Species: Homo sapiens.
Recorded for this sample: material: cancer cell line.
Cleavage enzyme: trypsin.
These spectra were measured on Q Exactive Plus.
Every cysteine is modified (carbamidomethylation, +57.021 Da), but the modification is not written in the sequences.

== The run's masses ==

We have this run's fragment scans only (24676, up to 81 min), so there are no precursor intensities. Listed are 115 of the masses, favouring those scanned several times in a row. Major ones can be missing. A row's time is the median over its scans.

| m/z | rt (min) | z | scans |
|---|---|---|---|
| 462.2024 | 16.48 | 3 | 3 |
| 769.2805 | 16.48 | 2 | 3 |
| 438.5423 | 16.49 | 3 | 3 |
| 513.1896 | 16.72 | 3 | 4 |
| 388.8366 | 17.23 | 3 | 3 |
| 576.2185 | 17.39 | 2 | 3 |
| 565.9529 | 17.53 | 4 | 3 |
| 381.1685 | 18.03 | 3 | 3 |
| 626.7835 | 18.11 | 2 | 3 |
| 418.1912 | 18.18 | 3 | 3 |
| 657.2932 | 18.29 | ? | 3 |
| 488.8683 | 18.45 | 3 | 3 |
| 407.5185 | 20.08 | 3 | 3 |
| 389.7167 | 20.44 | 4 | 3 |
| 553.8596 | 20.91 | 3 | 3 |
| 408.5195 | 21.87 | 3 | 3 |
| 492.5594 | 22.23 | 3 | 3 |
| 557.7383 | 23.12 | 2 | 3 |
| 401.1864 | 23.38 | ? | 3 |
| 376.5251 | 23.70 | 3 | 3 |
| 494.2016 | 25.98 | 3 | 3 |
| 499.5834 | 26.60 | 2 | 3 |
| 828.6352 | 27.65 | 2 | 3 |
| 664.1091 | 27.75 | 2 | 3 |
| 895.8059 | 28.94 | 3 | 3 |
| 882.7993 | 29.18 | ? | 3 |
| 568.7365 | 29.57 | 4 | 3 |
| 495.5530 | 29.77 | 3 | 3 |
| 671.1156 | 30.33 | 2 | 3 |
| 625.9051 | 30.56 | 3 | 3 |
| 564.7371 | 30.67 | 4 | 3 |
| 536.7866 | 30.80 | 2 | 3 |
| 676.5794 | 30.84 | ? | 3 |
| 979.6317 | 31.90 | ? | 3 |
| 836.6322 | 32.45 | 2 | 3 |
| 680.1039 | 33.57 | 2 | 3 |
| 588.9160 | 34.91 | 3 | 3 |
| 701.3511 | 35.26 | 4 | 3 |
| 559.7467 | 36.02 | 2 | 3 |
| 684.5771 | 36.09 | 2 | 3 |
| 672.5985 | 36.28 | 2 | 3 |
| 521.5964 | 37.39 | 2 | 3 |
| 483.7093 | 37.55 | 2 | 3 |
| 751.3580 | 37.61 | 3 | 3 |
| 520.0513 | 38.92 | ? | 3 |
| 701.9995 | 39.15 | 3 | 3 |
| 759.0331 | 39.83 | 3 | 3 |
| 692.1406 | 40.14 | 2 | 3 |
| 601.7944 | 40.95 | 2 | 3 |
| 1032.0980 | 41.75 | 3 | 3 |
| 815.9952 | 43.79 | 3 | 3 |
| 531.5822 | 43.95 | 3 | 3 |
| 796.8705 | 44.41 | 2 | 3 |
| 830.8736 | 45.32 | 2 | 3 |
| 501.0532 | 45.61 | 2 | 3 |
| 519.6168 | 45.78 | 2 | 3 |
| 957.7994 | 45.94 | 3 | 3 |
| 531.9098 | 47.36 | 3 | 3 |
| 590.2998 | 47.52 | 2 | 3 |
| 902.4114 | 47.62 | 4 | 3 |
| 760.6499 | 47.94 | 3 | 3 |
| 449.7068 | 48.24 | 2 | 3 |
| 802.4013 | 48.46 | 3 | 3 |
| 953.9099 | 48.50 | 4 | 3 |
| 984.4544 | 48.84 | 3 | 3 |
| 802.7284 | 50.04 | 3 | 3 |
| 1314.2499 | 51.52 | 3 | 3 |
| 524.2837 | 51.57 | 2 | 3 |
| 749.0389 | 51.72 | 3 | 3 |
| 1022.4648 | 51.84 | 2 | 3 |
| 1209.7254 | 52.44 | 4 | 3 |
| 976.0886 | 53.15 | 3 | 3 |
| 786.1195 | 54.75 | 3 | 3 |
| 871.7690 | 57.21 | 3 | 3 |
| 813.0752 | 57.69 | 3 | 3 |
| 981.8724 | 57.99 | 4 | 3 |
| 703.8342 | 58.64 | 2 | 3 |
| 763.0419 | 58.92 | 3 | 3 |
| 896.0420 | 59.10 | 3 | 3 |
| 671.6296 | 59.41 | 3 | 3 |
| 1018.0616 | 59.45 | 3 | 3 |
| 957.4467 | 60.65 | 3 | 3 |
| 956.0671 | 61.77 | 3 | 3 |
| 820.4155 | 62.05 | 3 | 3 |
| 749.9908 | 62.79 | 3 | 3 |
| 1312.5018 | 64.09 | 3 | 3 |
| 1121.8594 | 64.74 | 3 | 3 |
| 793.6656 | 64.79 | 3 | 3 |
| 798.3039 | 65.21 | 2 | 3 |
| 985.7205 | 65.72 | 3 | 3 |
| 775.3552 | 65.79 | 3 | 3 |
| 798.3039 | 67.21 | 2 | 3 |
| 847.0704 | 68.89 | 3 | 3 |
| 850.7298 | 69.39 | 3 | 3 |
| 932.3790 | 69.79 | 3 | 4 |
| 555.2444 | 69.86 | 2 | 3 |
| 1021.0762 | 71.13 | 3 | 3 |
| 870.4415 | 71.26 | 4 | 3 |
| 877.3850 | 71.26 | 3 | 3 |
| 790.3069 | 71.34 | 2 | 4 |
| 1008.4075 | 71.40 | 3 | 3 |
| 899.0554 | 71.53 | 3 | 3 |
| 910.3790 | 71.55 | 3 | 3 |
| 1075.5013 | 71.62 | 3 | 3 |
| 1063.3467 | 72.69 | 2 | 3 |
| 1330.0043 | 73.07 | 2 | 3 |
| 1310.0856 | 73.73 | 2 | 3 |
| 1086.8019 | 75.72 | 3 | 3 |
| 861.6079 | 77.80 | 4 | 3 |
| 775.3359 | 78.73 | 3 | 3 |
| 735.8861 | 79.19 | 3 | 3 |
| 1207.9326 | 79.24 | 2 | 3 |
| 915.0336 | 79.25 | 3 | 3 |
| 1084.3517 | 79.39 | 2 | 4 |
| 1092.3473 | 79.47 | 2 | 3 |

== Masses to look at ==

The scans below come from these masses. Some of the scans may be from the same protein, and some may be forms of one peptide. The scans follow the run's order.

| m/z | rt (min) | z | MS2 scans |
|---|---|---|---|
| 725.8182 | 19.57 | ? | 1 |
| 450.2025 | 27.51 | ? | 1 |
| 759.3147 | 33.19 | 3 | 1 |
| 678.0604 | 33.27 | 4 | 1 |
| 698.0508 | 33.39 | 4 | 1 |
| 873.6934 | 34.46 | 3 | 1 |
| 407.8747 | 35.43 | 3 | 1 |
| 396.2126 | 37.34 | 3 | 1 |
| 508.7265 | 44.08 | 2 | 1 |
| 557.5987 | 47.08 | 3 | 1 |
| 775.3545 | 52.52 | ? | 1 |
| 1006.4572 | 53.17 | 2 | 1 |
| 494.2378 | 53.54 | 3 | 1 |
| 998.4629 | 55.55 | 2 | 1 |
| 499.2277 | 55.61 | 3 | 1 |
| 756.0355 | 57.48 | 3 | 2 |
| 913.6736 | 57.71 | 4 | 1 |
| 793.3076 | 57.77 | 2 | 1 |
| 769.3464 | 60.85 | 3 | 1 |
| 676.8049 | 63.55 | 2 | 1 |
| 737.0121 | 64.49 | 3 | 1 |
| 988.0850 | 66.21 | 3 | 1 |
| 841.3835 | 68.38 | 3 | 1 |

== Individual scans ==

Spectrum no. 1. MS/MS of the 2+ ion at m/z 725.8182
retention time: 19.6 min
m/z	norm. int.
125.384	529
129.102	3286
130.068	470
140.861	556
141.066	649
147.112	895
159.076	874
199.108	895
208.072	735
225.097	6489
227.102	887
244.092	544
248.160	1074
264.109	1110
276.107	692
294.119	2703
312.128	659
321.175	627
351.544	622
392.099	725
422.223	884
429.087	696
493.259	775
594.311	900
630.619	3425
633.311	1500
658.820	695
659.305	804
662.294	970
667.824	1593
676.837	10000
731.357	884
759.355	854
Best candidate: SHSLS[+79.9663]QHTATSSK, tentative; or SHS[+79.9663]LSQHTATSSK, doubtful
From: Nuclear pore complex protein Nup153 (NUP153, P49790)
Assignments (top candidate): 129.102 (y1-H2O); 147.112 (y1); 225.097 (b2); 294.119 (b3-H2O); 312.128 (b3); 321.175 (y3); 422.223 (y4); 493.259 (y5); 594.311 (y6); 633.311 (y12-H3PO4^2+); 759.355 (b7-H3PO4)

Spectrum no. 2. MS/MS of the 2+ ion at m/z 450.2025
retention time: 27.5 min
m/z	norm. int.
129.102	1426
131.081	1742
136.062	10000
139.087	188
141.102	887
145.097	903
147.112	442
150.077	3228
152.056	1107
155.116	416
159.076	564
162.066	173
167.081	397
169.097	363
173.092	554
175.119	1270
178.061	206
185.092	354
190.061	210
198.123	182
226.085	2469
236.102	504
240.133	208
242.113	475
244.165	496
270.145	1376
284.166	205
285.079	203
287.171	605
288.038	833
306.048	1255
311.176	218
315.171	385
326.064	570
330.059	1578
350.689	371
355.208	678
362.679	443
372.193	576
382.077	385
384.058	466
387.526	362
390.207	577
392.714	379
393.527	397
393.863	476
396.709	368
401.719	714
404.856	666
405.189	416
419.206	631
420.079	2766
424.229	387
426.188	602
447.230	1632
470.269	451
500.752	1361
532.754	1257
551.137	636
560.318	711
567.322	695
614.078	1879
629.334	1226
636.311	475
Best candidate: TAS[+79.9663]LGTGGR, fairly confident
From: Proline-rich transmembrane protein 4 (PRRT4, C9JH25)
Assignments: 145.097 (a2); 173.092 (b2); 175.119 (y1); 242.113 (b3-H3PO4); 315.171 (y7-H3PO4^2+); 350.689 (y8-H3PO4^2+); 372.193 (y4-H2O); 390.207 (y4); 447.230 (y5); 560.318 (y6); 629.334 (y7-H3PO4)

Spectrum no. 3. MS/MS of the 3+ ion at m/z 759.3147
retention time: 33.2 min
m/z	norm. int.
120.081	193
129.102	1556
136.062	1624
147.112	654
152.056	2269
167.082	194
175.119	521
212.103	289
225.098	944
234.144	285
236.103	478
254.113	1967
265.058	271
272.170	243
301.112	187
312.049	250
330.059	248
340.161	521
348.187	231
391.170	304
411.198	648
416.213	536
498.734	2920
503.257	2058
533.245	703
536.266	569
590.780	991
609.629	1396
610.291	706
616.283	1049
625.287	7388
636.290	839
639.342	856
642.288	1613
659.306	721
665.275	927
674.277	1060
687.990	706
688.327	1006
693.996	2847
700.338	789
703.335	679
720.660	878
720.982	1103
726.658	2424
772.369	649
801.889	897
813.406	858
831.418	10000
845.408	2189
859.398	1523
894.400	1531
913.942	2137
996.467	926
Best candidate: S[+79.9663]PSHSSSNRPFT[+79.9663]PPTSTGGSK, doubtful; or S[+79.9663]PSHSS[+79.9663]SNRPFTPPTSTGGSK, doubtful; or S[+79.9663]PSHSSS[+79.9663]NRPFTPPTSTGGSK, doubtful; or S[+79.9663]PSHS[+79.9663]SSNRPFTPPTSTGGSK, doubtful
From: Mediator of RNA polymerase II transcription subunit 1 (MED1, Q15648)
Assignments (top candidate): 120.081 (imm F); 129.102 (y1-H2O); 147.112 (y1); 167.082 (b2-H3PO4); 234.144 (y2); 254.113 (b3-H3PO4); 265.058 (b2); 348.187 (y4); 391.170 (b4-H3PO4); 416.213 (y9^2+); 536.266 (y6); 642.288 (y18^3+); 674.277 (b12-H3PO4^2+); 726.658 (p-H3PO4^3+); 801.889 (y16-H3PO4^2+); 813.406 (y9-H2O); 831.418 (y9); 845.408 (y17-H3PO4^2+); 894.400 (y17^2+); 913.942 (y18-H3PO4^2+)

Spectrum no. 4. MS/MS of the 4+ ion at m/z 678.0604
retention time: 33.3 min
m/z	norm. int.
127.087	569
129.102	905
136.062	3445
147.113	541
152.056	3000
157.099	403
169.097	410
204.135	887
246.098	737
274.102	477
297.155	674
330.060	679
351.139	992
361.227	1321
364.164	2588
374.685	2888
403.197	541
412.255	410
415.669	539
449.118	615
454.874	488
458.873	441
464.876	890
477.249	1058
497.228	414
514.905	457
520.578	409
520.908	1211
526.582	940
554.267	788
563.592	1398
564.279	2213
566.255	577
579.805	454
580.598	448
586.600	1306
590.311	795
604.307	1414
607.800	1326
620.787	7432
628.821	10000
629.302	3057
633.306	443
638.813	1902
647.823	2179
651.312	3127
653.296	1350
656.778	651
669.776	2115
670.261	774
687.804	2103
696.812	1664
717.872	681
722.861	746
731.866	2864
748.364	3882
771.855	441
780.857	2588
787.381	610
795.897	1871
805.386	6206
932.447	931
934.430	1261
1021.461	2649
Best candidate: GSHS[+79.9663]PQRPQLHSPAQSEGPSSLCGK, leaning; or GS[+79.9663]HSPQRPQLHSPAQSEGPSSLCGK, doubtful
From: Zinc finger and BTB domain-containing protein 48 (ZBTB48, P10074)
Assignments (top candidate): 129.102 (y1-H2O); 147.113 (y1); 169.097 (internal-PA); 204.135 (y2); 274.102 (internal-SEG); 297.155 (internal-PAQ); 351.139 (b4-H3PO4); 364.164 (y3); 374.685 (y7^2+); 403.197 (y8^2+); 415.669 (b7^2+); 449.118 (b4); 464.876 (b12^3+); 477.249 (y4); 497.228 (b13^3+); 520.908 (b14^3+); 563.592 (b15^3+); 564.279 (y5); 566.255 (y11-H2O^2+); 604.307 (b11-H3PO4^2+); 633.306 (y6-H2O); 647.823 (b12-H3PO4^2+); 651.312 (y6); 653.296 (b11^2+); 687.804 (b12-H2O^2+); 696.812 (b12^2+); 731.866 (b14-H3PO4^2+); 748.364 (y7); 771.855 (b14-H2O^2+); 780.857 (b14^2+); 787.381 (y8-H2O); 795.897 (b15-H3PO4^2+); 805.386 (y8); 932.447 (b18-H3PO4^2+); 934.430 (y9); 1021.461 (y10)

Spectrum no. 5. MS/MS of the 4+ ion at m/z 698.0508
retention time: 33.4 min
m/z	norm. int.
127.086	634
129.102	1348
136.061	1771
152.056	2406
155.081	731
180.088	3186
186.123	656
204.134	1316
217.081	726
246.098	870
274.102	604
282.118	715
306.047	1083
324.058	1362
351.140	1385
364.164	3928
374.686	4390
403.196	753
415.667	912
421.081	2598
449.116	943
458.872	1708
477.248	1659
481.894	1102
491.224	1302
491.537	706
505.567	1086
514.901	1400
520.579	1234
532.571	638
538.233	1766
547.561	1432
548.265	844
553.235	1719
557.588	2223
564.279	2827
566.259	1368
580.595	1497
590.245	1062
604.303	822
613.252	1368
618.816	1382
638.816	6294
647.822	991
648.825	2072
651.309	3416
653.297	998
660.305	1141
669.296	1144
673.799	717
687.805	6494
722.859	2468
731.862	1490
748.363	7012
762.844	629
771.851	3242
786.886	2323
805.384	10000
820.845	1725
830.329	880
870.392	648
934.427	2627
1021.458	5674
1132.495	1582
Best candidate: GSHS[+79.9663]PQRPQLHS[+79.9663]PAQSEGPSSLCGK, fairly confident
From: Zinc finger and BTB domain-containing protein 48 (ZBTB48, P10074)
Assignments: 127.086 (internal-GP-CO); 129.102 (y1-H2O); 155.081 (internal-GP); 186.123 (y2-H2O); 204.134 (y2); 217.081 (internal-SE); 274.102 (internal-SEG); 282.118 (b3); 351.140 (b4-H3PO4); 364.164 (y3); 374.686 (y7^2+); 403.196 (y8^2+); 415.667 (b7^2+); 449.116 (b4); 477.248 (y4); 547.561 (b14^3+); 564.279 (y5); 566.259 (y11-H2O^2+); 590.245 (b15^3+); 604.303 (b11-H3PO4^2+); 651.309 (y6); 653.297 (b11^2+); 687.805 (b12-H3PO4^2+); 748.363 (y7); 771.851 (b14-H3PO4^2+); 805.384 (y8); 820.845 (b14^2+); 830.329 (b7); 934.427 (y9); 1021.458 (y10); 1132.495 (y11-NH3)

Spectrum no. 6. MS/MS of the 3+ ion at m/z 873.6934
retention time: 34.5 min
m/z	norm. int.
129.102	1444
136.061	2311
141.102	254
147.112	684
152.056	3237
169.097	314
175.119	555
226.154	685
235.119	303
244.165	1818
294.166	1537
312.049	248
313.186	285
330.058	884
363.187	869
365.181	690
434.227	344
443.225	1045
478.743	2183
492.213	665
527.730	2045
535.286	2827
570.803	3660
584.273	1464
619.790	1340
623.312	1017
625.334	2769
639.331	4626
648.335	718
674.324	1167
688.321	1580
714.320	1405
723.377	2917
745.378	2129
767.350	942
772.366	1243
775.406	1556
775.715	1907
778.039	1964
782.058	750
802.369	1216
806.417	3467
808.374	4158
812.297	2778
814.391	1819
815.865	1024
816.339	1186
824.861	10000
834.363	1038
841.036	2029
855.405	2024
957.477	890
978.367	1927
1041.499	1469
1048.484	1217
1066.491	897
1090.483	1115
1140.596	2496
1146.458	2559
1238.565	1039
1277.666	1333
Best candidate: RHS[+79.9663]ASNLHALAHPAPS[+79.9663]PGSCS[+79.9663]PK, leaning; or RHSAS[+79.9663]NLHALAHPAPS[+79.9663]PGSCS[+79.9663]PK, doubtful; or RHS[+79.9663]ASNLHALAHPAPS[+79.9663]PGS[+79.9663]CSPK, doubtful
From: mRNA decay activator protein ZFP36L2 (ZFP36L2, P47974)
Assignments (top candidate): 129.102 (y1-H2O); 141.102 (internal-PA-CO); 147.112 (y1); 169.097 (internal-PA); 226.154 (y2-H2O); 235.119 (internal-HP); 244.165 (y2); 294.166 (b2); 313.186 (y3-H3PO4); 363.187 (b3-H3PO4); 434.227 (b4-H3PO4); 443.225 (b8-H3PO4^2+); 478.743 (b9-H3PO4^2+); 492.213 (b8^2+); 527.730 (b9^2+); 535.286 (b10-H3PO4^2+); 570.803 (b11-H3PO4^2+); 584.273 (b10^2+); 619.790 (b11^2+); 639.331 (b12-H3PO4^2+); 688.321 (b12^2+); 714.320 (y7-H3PO4); 723.377 (b14-H3PO4^2+); 772.366 (b14^2+); 812.297 (y7); 841.036 (p-H3PO4^3+); 855.405 (b16-H3PO4^2+); 978.367 (y9-H3PO4); 1140.596 (b11-H3PO4); 1146.458 (y11-H3PO4); 1238.565 (b11); 1277.666 (b12-H3PO4)

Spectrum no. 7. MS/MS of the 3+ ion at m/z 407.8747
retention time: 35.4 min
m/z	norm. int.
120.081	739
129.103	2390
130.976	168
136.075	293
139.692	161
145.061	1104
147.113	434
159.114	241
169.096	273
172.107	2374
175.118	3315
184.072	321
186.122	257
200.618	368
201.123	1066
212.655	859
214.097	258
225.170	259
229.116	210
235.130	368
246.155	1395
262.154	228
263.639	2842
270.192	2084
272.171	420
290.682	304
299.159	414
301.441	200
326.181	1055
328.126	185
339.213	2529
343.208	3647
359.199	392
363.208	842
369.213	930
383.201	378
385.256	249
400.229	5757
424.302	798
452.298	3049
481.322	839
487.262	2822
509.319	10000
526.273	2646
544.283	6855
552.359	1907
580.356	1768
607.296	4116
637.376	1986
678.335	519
Best candidate: SVRQIGT[+79.9663]QPR, leaning
From: Tectonin beta-propeller repeat-containing protein 2 (TECPR2, O15040), if the peptide is right
Assignments: 159.114 (a2); 169.096 (b2-H2O); 172.107 (b3^2+); 175.118 (y1); 200.618 (y3^2+); 272.171 (y2); 326.181 (b3-NH3); 343.208 (b3); 383.201 (y3-NH3); 400.229 (y3)

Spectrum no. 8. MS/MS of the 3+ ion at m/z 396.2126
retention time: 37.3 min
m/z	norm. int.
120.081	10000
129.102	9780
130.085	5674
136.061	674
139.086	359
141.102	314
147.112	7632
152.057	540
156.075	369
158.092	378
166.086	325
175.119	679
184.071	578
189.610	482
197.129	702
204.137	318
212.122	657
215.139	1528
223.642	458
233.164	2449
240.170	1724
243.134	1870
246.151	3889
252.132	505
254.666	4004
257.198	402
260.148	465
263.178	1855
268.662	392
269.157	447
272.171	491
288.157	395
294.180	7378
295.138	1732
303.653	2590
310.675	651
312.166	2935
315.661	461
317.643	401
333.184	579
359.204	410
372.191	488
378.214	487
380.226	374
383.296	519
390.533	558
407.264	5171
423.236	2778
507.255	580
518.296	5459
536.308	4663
Best candidate: KKS[+79.9663]NLELFK, confident
From: U2 snRNP-associated SURP motif-containing protein (U2SURP, O15042)
Assignments: 120.081 (imm F); 129.102 (b2^2+); 130.085 (y1-NH3); 147.112 (y1); 204.137 (y3^2+); 215.139 (internal-LE-CO); 240.170 (b2-NH3); 243.134 (internal-LE); 257.198 (b2); 260.148 (y4-NH3^2+); 268.662 (y4^2+); 294.180 (y2); 390.533 (p-NH3^3+); 407.264 (y3); 518.296 (y4-H2O); 536.308 (y4)

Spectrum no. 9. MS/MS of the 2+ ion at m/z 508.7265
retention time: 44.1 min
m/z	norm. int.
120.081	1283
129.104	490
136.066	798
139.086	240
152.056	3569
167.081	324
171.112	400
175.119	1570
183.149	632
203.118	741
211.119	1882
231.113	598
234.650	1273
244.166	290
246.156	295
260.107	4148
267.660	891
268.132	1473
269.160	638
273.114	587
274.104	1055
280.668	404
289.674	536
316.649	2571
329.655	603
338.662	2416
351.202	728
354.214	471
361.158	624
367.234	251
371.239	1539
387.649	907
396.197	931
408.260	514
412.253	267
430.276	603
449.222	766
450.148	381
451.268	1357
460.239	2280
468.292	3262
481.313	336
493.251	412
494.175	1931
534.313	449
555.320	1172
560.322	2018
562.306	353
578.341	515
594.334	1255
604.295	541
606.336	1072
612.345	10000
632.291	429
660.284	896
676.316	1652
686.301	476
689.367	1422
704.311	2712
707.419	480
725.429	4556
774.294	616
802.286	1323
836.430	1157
Best candidate: unknown

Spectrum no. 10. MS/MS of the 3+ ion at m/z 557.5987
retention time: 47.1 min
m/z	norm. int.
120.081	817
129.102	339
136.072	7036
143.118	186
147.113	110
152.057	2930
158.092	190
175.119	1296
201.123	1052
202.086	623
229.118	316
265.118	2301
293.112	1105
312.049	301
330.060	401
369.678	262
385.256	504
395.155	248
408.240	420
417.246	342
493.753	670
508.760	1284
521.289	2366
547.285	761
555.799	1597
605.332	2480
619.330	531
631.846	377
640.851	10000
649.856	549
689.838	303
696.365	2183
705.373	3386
Best candidate: YEAVS[+79.9663]PERLELER, confident
From: Mastermind-like protein 1 (MAML1, Q92585)
Assignments: 158.092 (y1-NH3); 175.119 (y1); 265.118 (a2); 293.112 (b2); 408.240 (y6^2+); 417.246 (y3); 521.289 (y8^2+); 555.799 (y9-H3PO4^2+); 605.332 (y10-H3PO4^2+); 640.851 (y11-H3PO4^2+); 689.838 (y11^2+); 705.373 (y12-H3PO4^2+)

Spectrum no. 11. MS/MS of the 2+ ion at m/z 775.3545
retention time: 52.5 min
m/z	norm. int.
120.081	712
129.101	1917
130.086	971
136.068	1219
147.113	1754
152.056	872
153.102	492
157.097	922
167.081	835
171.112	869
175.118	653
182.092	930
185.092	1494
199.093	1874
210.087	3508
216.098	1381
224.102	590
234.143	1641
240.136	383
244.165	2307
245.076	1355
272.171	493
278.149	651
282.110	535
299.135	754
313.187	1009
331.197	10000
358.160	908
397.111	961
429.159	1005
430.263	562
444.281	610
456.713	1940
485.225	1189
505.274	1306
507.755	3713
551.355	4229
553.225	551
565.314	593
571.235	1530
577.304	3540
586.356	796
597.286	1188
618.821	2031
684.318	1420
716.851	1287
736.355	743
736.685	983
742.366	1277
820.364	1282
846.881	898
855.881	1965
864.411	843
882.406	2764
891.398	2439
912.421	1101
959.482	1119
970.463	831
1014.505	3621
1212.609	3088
Best candidate: SQT[+79.9663]PPGVAT[+79.9663]PPIPK, fairly confident
From: Mediator of RNA polymerase II transcription subunit 1 (MED1, Q15648)
Assignments: 129.101 (y1-H2O); 130.086 (y1-NH3); 147.113 (y1); 216.098 (b2); 244.165 (y2); 299.135 (b3-H3PO4); 397.111 (b3); 551.355 (y5); 577.304 (y11^2+); 618.821 (y12-H3PO4^2+)

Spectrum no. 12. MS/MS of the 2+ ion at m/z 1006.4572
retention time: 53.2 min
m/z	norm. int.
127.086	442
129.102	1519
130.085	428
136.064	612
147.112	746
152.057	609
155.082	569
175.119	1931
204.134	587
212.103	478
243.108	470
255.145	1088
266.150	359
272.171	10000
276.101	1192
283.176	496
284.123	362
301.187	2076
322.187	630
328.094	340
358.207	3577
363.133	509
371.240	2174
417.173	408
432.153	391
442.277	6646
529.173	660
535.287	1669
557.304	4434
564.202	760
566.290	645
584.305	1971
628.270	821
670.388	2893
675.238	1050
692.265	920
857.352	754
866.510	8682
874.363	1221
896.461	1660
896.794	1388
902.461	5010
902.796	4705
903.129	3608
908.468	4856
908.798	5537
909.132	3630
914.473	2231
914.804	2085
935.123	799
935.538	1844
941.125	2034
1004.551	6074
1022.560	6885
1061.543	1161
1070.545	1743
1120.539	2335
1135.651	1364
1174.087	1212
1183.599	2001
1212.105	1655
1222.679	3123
Best candidate: AGM[+15.9949]SSNQSISS[+79.9663]PVLDAVPR, confident
From: Serine/arginine repetitive matrix protein 2 (SRRM2, Q9UQ35)
Assignments: 175.119 (y1); 212.103 (b3-CH4SO); 243.108 (internal-NQ); 255.145 (y2-NH3); 272.171 (y2); 276.101 (b3); 363.133 (b4); 371.240 (y3); 417.173 (internal-SSNQ); 432.153 (b5-H2O); 442.277 (y4); 557.304 (y5); 628.270 (b7-CH4SO); 670.388 (y6); 675.238 (b7-NH3); 692.265 (b7); 866.510 (y8); 874.363 (b9-H2O); 935.538 (y9-H3PO4); 1022.560 (y10-H3PO4); 1120.539 (y10); 1135.651 (y11-H3PO4); 1222.679 (y12-H3PO4)

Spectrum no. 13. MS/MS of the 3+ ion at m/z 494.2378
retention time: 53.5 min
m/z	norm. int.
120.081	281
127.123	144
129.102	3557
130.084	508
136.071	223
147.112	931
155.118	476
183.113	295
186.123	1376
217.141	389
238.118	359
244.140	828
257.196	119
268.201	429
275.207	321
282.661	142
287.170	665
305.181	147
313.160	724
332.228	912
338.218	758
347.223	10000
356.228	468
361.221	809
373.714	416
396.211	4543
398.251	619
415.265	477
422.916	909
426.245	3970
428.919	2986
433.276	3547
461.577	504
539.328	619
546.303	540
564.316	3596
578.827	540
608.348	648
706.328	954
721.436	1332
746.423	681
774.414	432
Best candidate: RSS[+79.9663]LLS[+79.9663]LMTGKK, fairly confident; or RS[+79.9663]SLLS[+79.9663]LMTGKK, doubtful
From: Rab11 family-interacting protein 1 (RAB11FIP1, Q6WKZ4)
Assignments (top candidate): 129.102 (y1-H2O); 130.084 (y1-NH3); 147.112 (y1); 217.141 (y4^2+); 244.140 (b2); 257.196 (y2-H2O); 275.207 (y2); 282.661 (y5^2+); 287.170 (internal-TGK); 313.160 (b3-H3PO4); 332.228 (y3); 373.714 (y7-H3PO4^2+); 415.265 (y4-H2O); 426.245 (b4-H3PO4); 433.276 (y4); 461.577 (p-H3PO4^3+); 539.328 (b5-H3PO4); 546.303 (y5-H2O); 564.316 (y5); 706.328 (b6-H3PO4); 746.423 (y7-H3PO4)

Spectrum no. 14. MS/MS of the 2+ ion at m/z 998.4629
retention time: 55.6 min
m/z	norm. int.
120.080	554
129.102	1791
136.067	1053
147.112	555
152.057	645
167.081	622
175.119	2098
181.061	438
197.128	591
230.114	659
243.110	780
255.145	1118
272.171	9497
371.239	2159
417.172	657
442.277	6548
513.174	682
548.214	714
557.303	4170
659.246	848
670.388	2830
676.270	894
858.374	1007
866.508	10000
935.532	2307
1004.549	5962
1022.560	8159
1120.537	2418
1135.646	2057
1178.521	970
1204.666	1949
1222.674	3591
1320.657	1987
Compared with scan 12, this peptide measures about 15.99 Da lighter. Recurring here: scan 12's y1, y2, y3, y4, y5, y6, y8 and y10. Shifted by that mass: scan 12's b7 to 676.270.
Best candidate: AGMSSNQSISS[+79.9663]PVLDAVPR, confident
From: Serine/arginine repetitive matrix protein 2 (SRRM2, Q9UQ35)
Assignments: 175.119 (y1); 197.128 (internal-PV); 243.110 (internal-NQ); 255.145 (y2-NH3); 272.171 (y2); 371.239 (y3); 417.172 (internal-SSNQ); 442.277 (y4); 548.214 (b6); 557.303 (y5); 659.246 (b7-NH3); 670.388 (y6); 676.270 (b7); 858.374 (b9-H2O); 866.508 (y8); 935.532 (y9-H3PO4); 1022.560 (y10-H3PO4); 1120.537 (y10); 1135.646 (y11-H3PO4); 1222.674 (y12-H3PO4); 1320.657 (y12)

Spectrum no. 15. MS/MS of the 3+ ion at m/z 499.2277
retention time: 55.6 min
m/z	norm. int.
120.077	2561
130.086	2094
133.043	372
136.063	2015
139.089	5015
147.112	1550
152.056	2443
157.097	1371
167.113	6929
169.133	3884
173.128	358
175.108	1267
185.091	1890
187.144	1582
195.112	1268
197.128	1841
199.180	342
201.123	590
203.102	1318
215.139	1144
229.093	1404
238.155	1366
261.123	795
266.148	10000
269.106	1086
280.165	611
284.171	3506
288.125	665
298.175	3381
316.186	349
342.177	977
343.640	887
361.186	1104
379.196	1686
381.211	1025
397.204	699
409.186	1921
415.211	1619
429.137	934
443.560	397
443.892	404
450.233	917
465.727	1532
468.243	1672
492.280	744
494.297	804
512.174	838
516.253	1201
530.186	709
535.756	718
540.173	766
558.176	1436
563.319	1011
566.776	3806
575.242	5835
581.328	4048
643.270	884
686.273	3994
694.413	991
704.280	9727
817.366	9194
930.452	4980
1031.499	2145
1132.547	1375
Best candidate: S[+79.9663]PVTTLLECMHK, confident
From: Double-stranded RNA-specific adenosine deaminase (ADAR, P55265)
Assignments: 130.086 (y1-NH3); 133.043 (imm C(cam)); 147.112 (y1); 169.133 (internal-PV-CO); 173.128 (internal-VT-CO); 175.108 (internal-TT-CO); 185.091 (internal-TT-H2O); 187.144 (internal-TL-CO); 197.128 (internal-PV); 201.123 (internal-VT); 203.102 (internal-TT); 215.139 (internal-TL); 266.148 (b3-H3PO4); 269.106 (internal-MH); 280.165 (internal-PVT-H2O); 284.171 (y2); 288.125 (y4^2+); 298.175 (internal-PVT); 316.186 (internal-TTL); 343.640 (y5-H2O^2+); 409.186 (y6^2+); 415.211 (y3); 429.137 (internal-CMH); 443.560 (y11^3+); 443.892 (y11^3+ 13C); 465.727 (y7^2+); 468.243 (b5-H3PO4); 516.253 (y8^2+); 558.176 (internal-ECMH); 566.776 (y9^2+); 575.242 (y4); 581.328 (b6-H3PO4); 686.273 (y5-H2O); 694.413 (b7-H3PO4); 704.280 (y5); 817.366 (y6); 930.452 (y7); 1031.499 (y8); 1132.547 (y9)

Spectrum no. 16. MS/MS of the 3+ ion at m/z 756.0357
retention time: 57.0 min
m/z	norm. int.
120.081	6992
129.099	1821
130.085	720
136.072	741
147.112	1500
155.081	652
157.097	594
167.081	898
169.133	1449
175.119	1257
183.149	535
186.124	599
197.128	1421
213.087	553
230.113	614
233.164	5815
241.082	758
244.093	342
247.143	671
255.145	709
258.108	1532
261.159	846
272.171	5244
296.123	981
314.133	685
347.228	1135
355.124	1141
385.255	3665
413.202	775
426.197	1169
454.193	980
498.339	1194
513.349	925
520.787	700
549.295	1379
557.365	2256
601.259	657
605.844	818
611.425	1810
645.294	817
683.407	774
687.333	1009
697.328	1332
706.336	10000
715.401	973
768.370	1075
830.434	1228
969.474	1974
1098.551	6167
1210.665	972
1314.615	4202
Best candidate: SSTGFGNFEEIGPLDSDLKPR, fairly confident
From: Retinoid-inducible serine carboxypeptidase (SCPEP1, Q9HB40)
Assignments: 120.081 (imm F); 175.119 (y1); 255.145 (y2-NH3); 258.108 (b3-H2O); 272.171 (y2); 413.202 (internal-PLDS); 513.349 (y4); 520.787 (y9^2+); 549.295 (y10^2+); 605.844 (y11^2+); 715.401 (y6); 830.434 (y7); 1210.665 (y11)

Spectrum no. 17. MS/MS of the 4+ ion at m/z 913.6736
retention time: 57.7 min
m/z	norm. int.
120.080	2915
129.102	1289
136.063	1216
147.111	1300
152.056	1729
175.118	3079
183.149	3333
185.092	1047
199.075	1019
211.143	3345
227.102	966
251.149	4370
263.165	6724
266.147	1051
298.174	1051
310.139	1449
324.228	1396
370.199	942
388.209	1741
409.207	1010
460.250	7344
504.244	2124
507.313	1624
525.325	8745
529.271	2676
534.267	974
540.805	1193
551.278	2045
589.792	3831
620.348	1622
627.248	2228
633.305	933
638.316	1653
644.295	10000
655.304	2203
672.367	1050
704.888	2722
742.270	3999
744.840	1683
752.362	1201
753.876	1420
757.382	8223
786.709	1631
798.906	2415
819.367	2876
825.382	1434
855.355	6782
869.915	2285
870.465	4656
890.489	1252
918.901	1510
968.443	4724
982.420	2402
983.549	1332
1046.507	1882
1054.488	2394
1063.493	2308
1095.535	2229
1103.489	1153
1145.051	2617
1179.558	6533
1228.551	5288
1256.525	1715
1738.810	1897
Best candidate: LHHSLS[+79.9663]FSGFPSGHHQPPGGLESPLLLDS[+79.9663]PTSR, doubtful; or LHHS[+79.9663]LSFSGFPSGHHQPPGGLESPLLLDS[+79.9663]PTSR, doubtful; or LHHSLSFS[+79.9663]GFPSGHHQPPGGLESPLLLDS[+79.9663]PTSR, doubtful; or LHHSLSFSGFPS[+79.9663]GHHQPPGGLESPLLLDS[+79.9663]PTSR, doubtful
From: mRNA decay activator protein ZFP36L2 (ZFP36L2, P47974)
Assignments (top candidate): 120.080 (imm F); 175.118 (y1); 183.149 (internal-PL-CO); 185.092 (internal-PS); 211.143 (internal-PL); 251.149 (b2); 298.174 (internal-SPL); 324.228 (internal-PLL); 370.199 (b3-H2O); 388.209 (b3); 460.250 (y4); 529.271 (y5-H3PO4); 540.805 (y10-H3PO4^2+); 551.278 (internal-PPGGLE); 589.792 (y10^2+); 627.248 (y5); 633.305 (y11^2+); 644.295 (y6-H3PO4); 742.270 (y6); 757.382 (y7-H3PO4); 855.355 (y7); 869.915 (b16-H3PO4^2+); 870.465 (y8-H3PO4); 918.901 (b16^2+); 968.443 (y8); 983.549 (y9-H3PO4); 1095.535 (b10-H3PO4); 1145.051 (b22-H3PO4^2+); 1228.551 (b23-H2O^2+); 1738.810 (b16-H3PO4)

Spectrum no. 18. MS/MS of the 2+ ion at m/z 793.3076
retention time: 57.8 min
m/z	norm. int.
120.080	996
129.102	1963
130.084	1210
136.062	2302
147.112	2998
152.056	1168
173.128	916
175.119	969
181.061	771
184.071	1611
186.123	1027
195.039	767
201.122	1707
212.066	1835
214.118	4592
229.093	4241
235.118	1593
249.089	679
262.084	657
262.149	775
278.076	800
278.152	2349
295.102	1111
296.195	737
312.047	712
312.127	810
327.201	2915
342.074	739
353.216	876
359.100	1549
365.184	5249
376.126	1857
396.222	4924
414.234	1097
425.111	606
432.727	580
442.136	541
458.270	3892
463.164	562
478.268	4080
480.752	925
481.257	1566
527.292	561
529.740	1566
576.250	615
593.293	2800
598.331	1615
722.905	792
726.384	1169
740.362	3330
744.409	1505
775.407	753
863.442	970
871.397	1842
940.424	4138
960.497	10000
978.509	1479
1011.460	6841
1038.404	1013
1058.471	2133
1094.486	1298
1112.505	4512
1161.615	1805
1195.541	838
Best candidate: NNM[+15.9949]TAS[+79.9663]MFDLSMK, confident
From: Rab11 family-interacting protein 1 (RAB11FIP1, Q6WKZ4) (or a close relative)
Assignments: 120.080 (imm F); 129.102 (y1-H2O); 130.084 (y1-NH3); 147.112 (y1); 173.128 (internal-LS-CO); 201.122 (internal-LS); 212.066 (b2-NH3); 229.093 (b2); 249.089 (internal-M[+15.9949]T); 262.084 (internal-NM[+15.9949]); 278.152 (y2); 312.127 (b3-CH4SO); 359.100 (b3-NH3); 365.184 (y3); 376.126 (b3); 478.268 (y4); 593.293 (y5); 740.362 (y6); 871.397 (y7); 940.424 (y8-H3PO4); 1011.460 (y9-H3PO4); 1038.404 (y8); 1112.505 (y10-H3PO4)

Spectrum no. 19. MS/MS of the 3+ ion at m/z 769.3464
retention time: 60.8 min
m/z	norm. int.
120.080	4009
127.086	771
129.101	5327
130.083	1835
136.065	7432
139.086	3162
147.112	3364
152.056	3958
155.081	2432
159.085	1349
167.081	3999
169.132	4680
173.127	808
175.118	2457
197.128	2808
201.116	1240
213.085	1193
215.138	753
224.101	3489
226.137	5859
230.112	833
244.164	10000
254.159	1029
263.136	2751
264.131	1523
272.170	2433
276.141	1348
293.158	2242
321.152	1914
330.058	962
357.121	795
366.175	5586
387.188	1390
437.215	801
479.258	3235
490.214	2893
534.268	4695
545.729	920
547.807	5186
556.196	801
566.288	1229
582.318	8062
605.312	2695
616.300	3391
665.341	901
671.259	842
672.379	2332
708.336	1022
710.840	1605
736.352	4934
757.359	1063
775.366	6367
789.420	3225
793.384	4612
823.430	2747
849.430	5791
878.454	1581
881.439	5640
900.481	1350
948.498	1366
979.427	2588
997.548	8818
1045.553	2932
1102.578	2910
Best candidate: IDHLSSS[+79.9663]APGS[+79.9663]PPDLLESVPK, leaning; or IDHLSS[+79.9663]SAPGS[+79.9663]PPDLLESVPK, doubtful
From: Roquin-1 (RC3H1, Q5TC82)
Assignments (top candidate): 129.101 (y1-H2O); 130.083 (y1-NH3); 147.112 (y1); 244.164 (y2); 366.175 (b3); 479.258 (b4); 547.807 (y10^2+); 566.288 (b5); 582.318 (y11-H3PO4^2+); 708.336 (y13^2+); 793.384 (b8-H3PO4); 997.548 (y9)

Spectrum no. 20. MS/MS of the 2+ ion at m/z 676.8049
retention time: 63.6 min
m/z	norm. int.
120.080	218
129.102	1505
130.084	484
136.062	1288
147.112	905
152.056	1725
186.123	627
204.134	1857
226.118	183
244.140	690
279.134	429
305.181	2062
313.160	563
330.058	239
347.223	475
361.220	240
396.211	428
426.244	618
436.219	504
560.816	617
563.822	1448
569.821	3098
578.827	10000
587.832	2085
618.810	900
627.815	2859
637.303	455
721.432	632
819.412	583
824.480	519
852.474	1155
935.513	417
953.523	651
Compared with scan 13, this peptide measures about 128.10 Da lighter. Recurring here: that scan's b2 and y1. Shifted by that mass: that scan's y3 to 204.134 (y2 here), y4 to 305.181 (y3 here), y5 to 436.219 (y4 here).
Best candidate: RSS[+79.9663]LLS[+79.9663]LMTGK, fairly confident; or RS[+79.9663]SLLS[+79.9663]LMTGK, doubtful
From: Rab11 family-interacting protein 1 (RAB11FIP1, Q6WKZ4)
Assignments (top candidate): 129.102 (y1-H2O); 130.084 (y1-NH3); 147.112 (y1); 186.123 (y2-H2O); 204.134 (y2); 244.140 (b2); 305.181 (y3); 313.160 (b3-H3PO4); 426.244 (b4-H3PO4); 436.219 (y4); 627.815 (p-H3PO4^2+); 637.303 (b5); 819.412 (b7-H3PO4)

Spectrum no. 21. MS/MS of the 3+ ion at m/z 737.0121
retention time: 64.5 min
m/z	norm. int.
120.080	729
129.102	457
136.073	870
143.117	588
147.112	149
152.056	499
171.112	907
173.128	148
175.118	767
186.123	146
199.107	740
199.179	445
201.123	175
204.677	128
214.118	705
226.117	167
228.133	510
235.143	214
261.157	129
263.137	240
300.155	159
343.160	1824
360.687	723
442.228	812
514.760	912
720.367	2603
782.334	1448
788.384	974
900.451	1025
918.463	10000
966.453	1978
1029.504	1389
Best candidate: unassigned

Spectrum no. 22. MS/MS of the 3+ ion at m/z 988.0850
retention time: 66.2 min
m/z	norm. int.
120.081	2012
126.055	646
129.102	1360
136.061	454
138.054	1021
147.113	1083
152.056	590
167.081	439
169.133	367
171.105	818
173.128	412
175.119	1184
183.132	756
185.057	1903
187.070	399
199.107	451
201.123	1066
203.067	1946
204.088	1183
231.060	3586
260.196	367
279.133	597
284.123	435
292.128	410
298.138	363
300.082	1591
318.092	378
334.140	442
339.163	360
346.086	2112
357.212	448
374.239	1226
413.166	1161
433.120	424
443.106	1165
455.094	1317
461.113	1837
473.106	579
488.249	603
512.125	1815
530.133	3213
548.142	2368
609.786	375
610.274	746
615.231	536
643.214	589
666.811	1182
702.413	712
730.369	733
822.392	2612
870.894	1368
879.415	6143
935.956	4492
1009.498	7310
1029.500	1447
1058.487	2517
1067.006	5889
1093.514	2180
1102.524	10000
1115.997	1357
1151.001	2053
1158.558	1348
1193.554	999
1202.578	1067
Best candidate: DDDDSIADFLNS[+79.9663]DEEEDRVSLQNLK, fairly confident; or DDDDSIADFLNSDEEEDRVS[+79.9663]LQNLK, doubtful
From: Zinc finger HIT domain-containing protein 3 (ZNHIT3, Q15649)
Assignments (top candidate): 120.081 (imm F); 129.102 (y1-H2O); 147.113 (y1); 173.128 (internal-SI-CO); 187.070 (internal-AD); 201.123 (internal-SI); 203.067 (a2); 231.060 (b2); 260.196 (y2); 318.092 (a3); 334.140 (internal-ADF); 346.086 (b3); 357.212 (y3-NH3); 374.239 (y3); 433.120 (a4); 443.106 (b4-H2O); 461.113 (b4); 530.133 (b5-H2O); 548.142 (b5); 643.214 (b6-H2O); 702.413 (y6); 730.369 (y12^2+); 822.392 (y14-H3PO4^2+); 879.415 (y15-H3PO4^2+); 935.956 (y16-H3PO4^2+); 1009.498 (y17-H3PO4^2+); 1058.487 (y17^2+); 1067.006 (y18-H3PO4^2+); 1102.524 (y19-H3PO4^2+); 1115.997 (y18^2+); 1202.578 (y21-H3PO4^2+)

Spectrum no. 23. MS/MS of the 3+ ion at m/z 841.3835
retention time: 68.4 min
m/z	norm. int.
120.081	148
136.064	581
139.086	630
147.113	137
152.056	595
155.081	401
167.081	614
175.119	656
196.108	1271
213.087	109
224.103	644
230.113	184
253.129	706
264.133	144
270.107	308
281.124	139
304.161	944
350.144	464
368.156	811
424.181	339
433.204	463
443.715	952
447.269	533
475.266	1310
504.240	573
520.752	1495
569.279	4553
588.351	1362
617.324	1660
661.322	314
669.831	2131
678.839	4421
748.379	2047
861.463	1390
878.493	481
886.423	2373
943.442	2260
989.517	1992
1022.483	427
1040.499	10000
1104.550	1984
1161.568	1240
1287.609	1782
Best candidate: [-17.0265]-QLLHLCLQDGGS[+79.9663]PPGPGDLAEER, confident
From: Signal-induced proliferation-associated protein 1 (SIPA1, Q96FS4)
Assignments: 155.081 (internal-PG); 175.119 (y1); 270.107 (internal-PGD); 304.161 (y2); 424.181 (internal-PGPGD); 433.204 (y3); 443.715 (y8^2+); 447.269 (a4); 475.266 (b4); 504.240 (y4); 520.752 (y10^2+); 569.279 (y11^2+); 588.351 (b5); 617.324 (y5); 748.379 (b6); 861.463 (b7); 886.423 (y8); 943.442 (y9); 989.517 (b8); 1022.483 (y10-H2O); 1040.499 (y10); 1104.550 (b9); 1161.568 (b10); 1287.609 (b12-H3PO4)

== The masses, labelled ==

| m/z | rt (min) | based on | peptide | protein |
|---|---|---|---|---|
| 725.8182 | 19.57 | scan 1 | SHSLS[+79.9663]QHTATSSK (site uncertain) | NUP153 |
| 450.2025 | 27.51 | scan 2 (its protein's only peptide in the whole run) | TAS[+79.9663]LGTGGR | PRRT4 (rests on one peptide) |
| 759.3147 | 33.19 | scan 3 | S[+79.9663]PSHSSSNRPFT[+79.9663]PPTSTGGSK (site uncertain) | MED1 |
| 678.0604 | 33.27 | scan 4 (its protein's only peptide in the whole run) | GSHS[+79.9663]PQRPQLHSPAQSEGPSSLCGK (site uncertain) | ZBTB48 (rests on one peptide) |
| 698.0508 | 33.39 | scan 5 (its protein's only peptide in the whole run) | GSHS[+79.9663]PQRPQLHS[+79.9663]PAQSEGPSSLCGK | ZBTB48 (rests on one peptide) |
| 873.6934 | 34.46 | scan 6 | RHS[+79.9663]ASNLHALAHPAPS[+79.9663]PGSCS[+79.9663]PK (site uncertain) | ZFP36L2 |
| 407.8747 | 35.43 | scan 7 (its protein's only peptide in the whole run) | SVRQIGT[+79.9663]QPR (uncertain) | TECPR2, if the peptide is right (rests on one peptide) |
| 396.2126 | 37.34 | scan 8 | KKS[+79.9663]NLELFK | U2SURP |
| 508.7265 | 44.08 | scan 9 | no label | - |
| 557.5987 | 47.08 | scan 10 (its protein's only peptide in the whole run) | YEAVS[+79.9663]PERLELER | MAML1 (rests on one peptide) |
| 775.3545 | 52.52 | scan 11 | SQT[+79.9663]PPGVAT[+79.9663]PPIPK | MED1 |
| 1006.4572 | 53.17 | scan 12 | AGM[+15.9949]SSNQSISS[+79.9663]PVLDAVPR | SRRM2 |
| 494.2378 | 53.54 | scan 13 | RSS[+79.9663]LLS[+79.9663]LMTGKK (site uncertain) | RAB11FIP1 |
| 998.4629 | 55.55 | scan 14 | AGMSSNQSISS[+79.9663]PVLDAVPR | SRRM2 |
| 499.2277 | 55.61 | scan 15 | S[+79.9663]PVTTLLECMHK | ADAR |
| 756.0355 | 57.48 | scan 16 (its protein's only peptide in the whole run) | SSTGFGNFEEIGPLDSDLKPR | SCPEP1 (rests on one peptide) |
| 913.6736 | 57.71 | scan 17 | LHHSLS[+79.9663]FSGFPSGHHQPPGGLESPLLLDS[+79.9663]PTSR (site uncertain) | ZFP36L2 |
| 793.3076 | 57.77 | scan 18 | NNM[+15.9949]TAS[+79.9663]MFDLSMK | RAB11FIP1 (or a close relative) |
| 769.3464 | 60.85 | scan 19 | IDHLSSS[+79.9663]APGS[+79.9663]PPDLLESVPK (site uncertain) | RC3H1 |
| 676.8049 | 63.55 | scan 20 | RSS[+79.9663]LLS[+79.9663]LMTGK (site uncertain) | RAB11FIP1 |
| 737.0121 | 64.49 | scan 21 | no label | - |
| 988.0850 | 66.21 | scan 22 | DDDDSIADFLNS[+79.9663]DEEEDRVSLQNLK (site uncertain) | ZNHIT3 |
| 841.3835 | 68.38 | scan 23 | [-17.0265]-QLLHLCLQDGGS[+79.9663]PPGPGDLAEER | SIPA1 |

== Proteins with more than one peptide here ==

- Scans 3 and 11: 2 peptides of Mediator of RNA polymerase II transcription subunit 1 (MED1, Q15648). These scans cover residues 1021-1041 and 1049-1062 of its 1581 residues.
- Scans 6 and 17: 2 peptides of mRNA decay activator protein ZFP36L2 (ZFP36L2, P47974). These scans cover residues 55-77 and 254-286 of its 494 residues.
- Scans 13, 18 and 20: 3 peptides of Rab11 family-interacting protein 1 (RAB11FIP1, Q6WKZ4). These scans cover residues 151-163 and 433-444 of its 1283 residues. 1 of the peptides could also come from a close relative.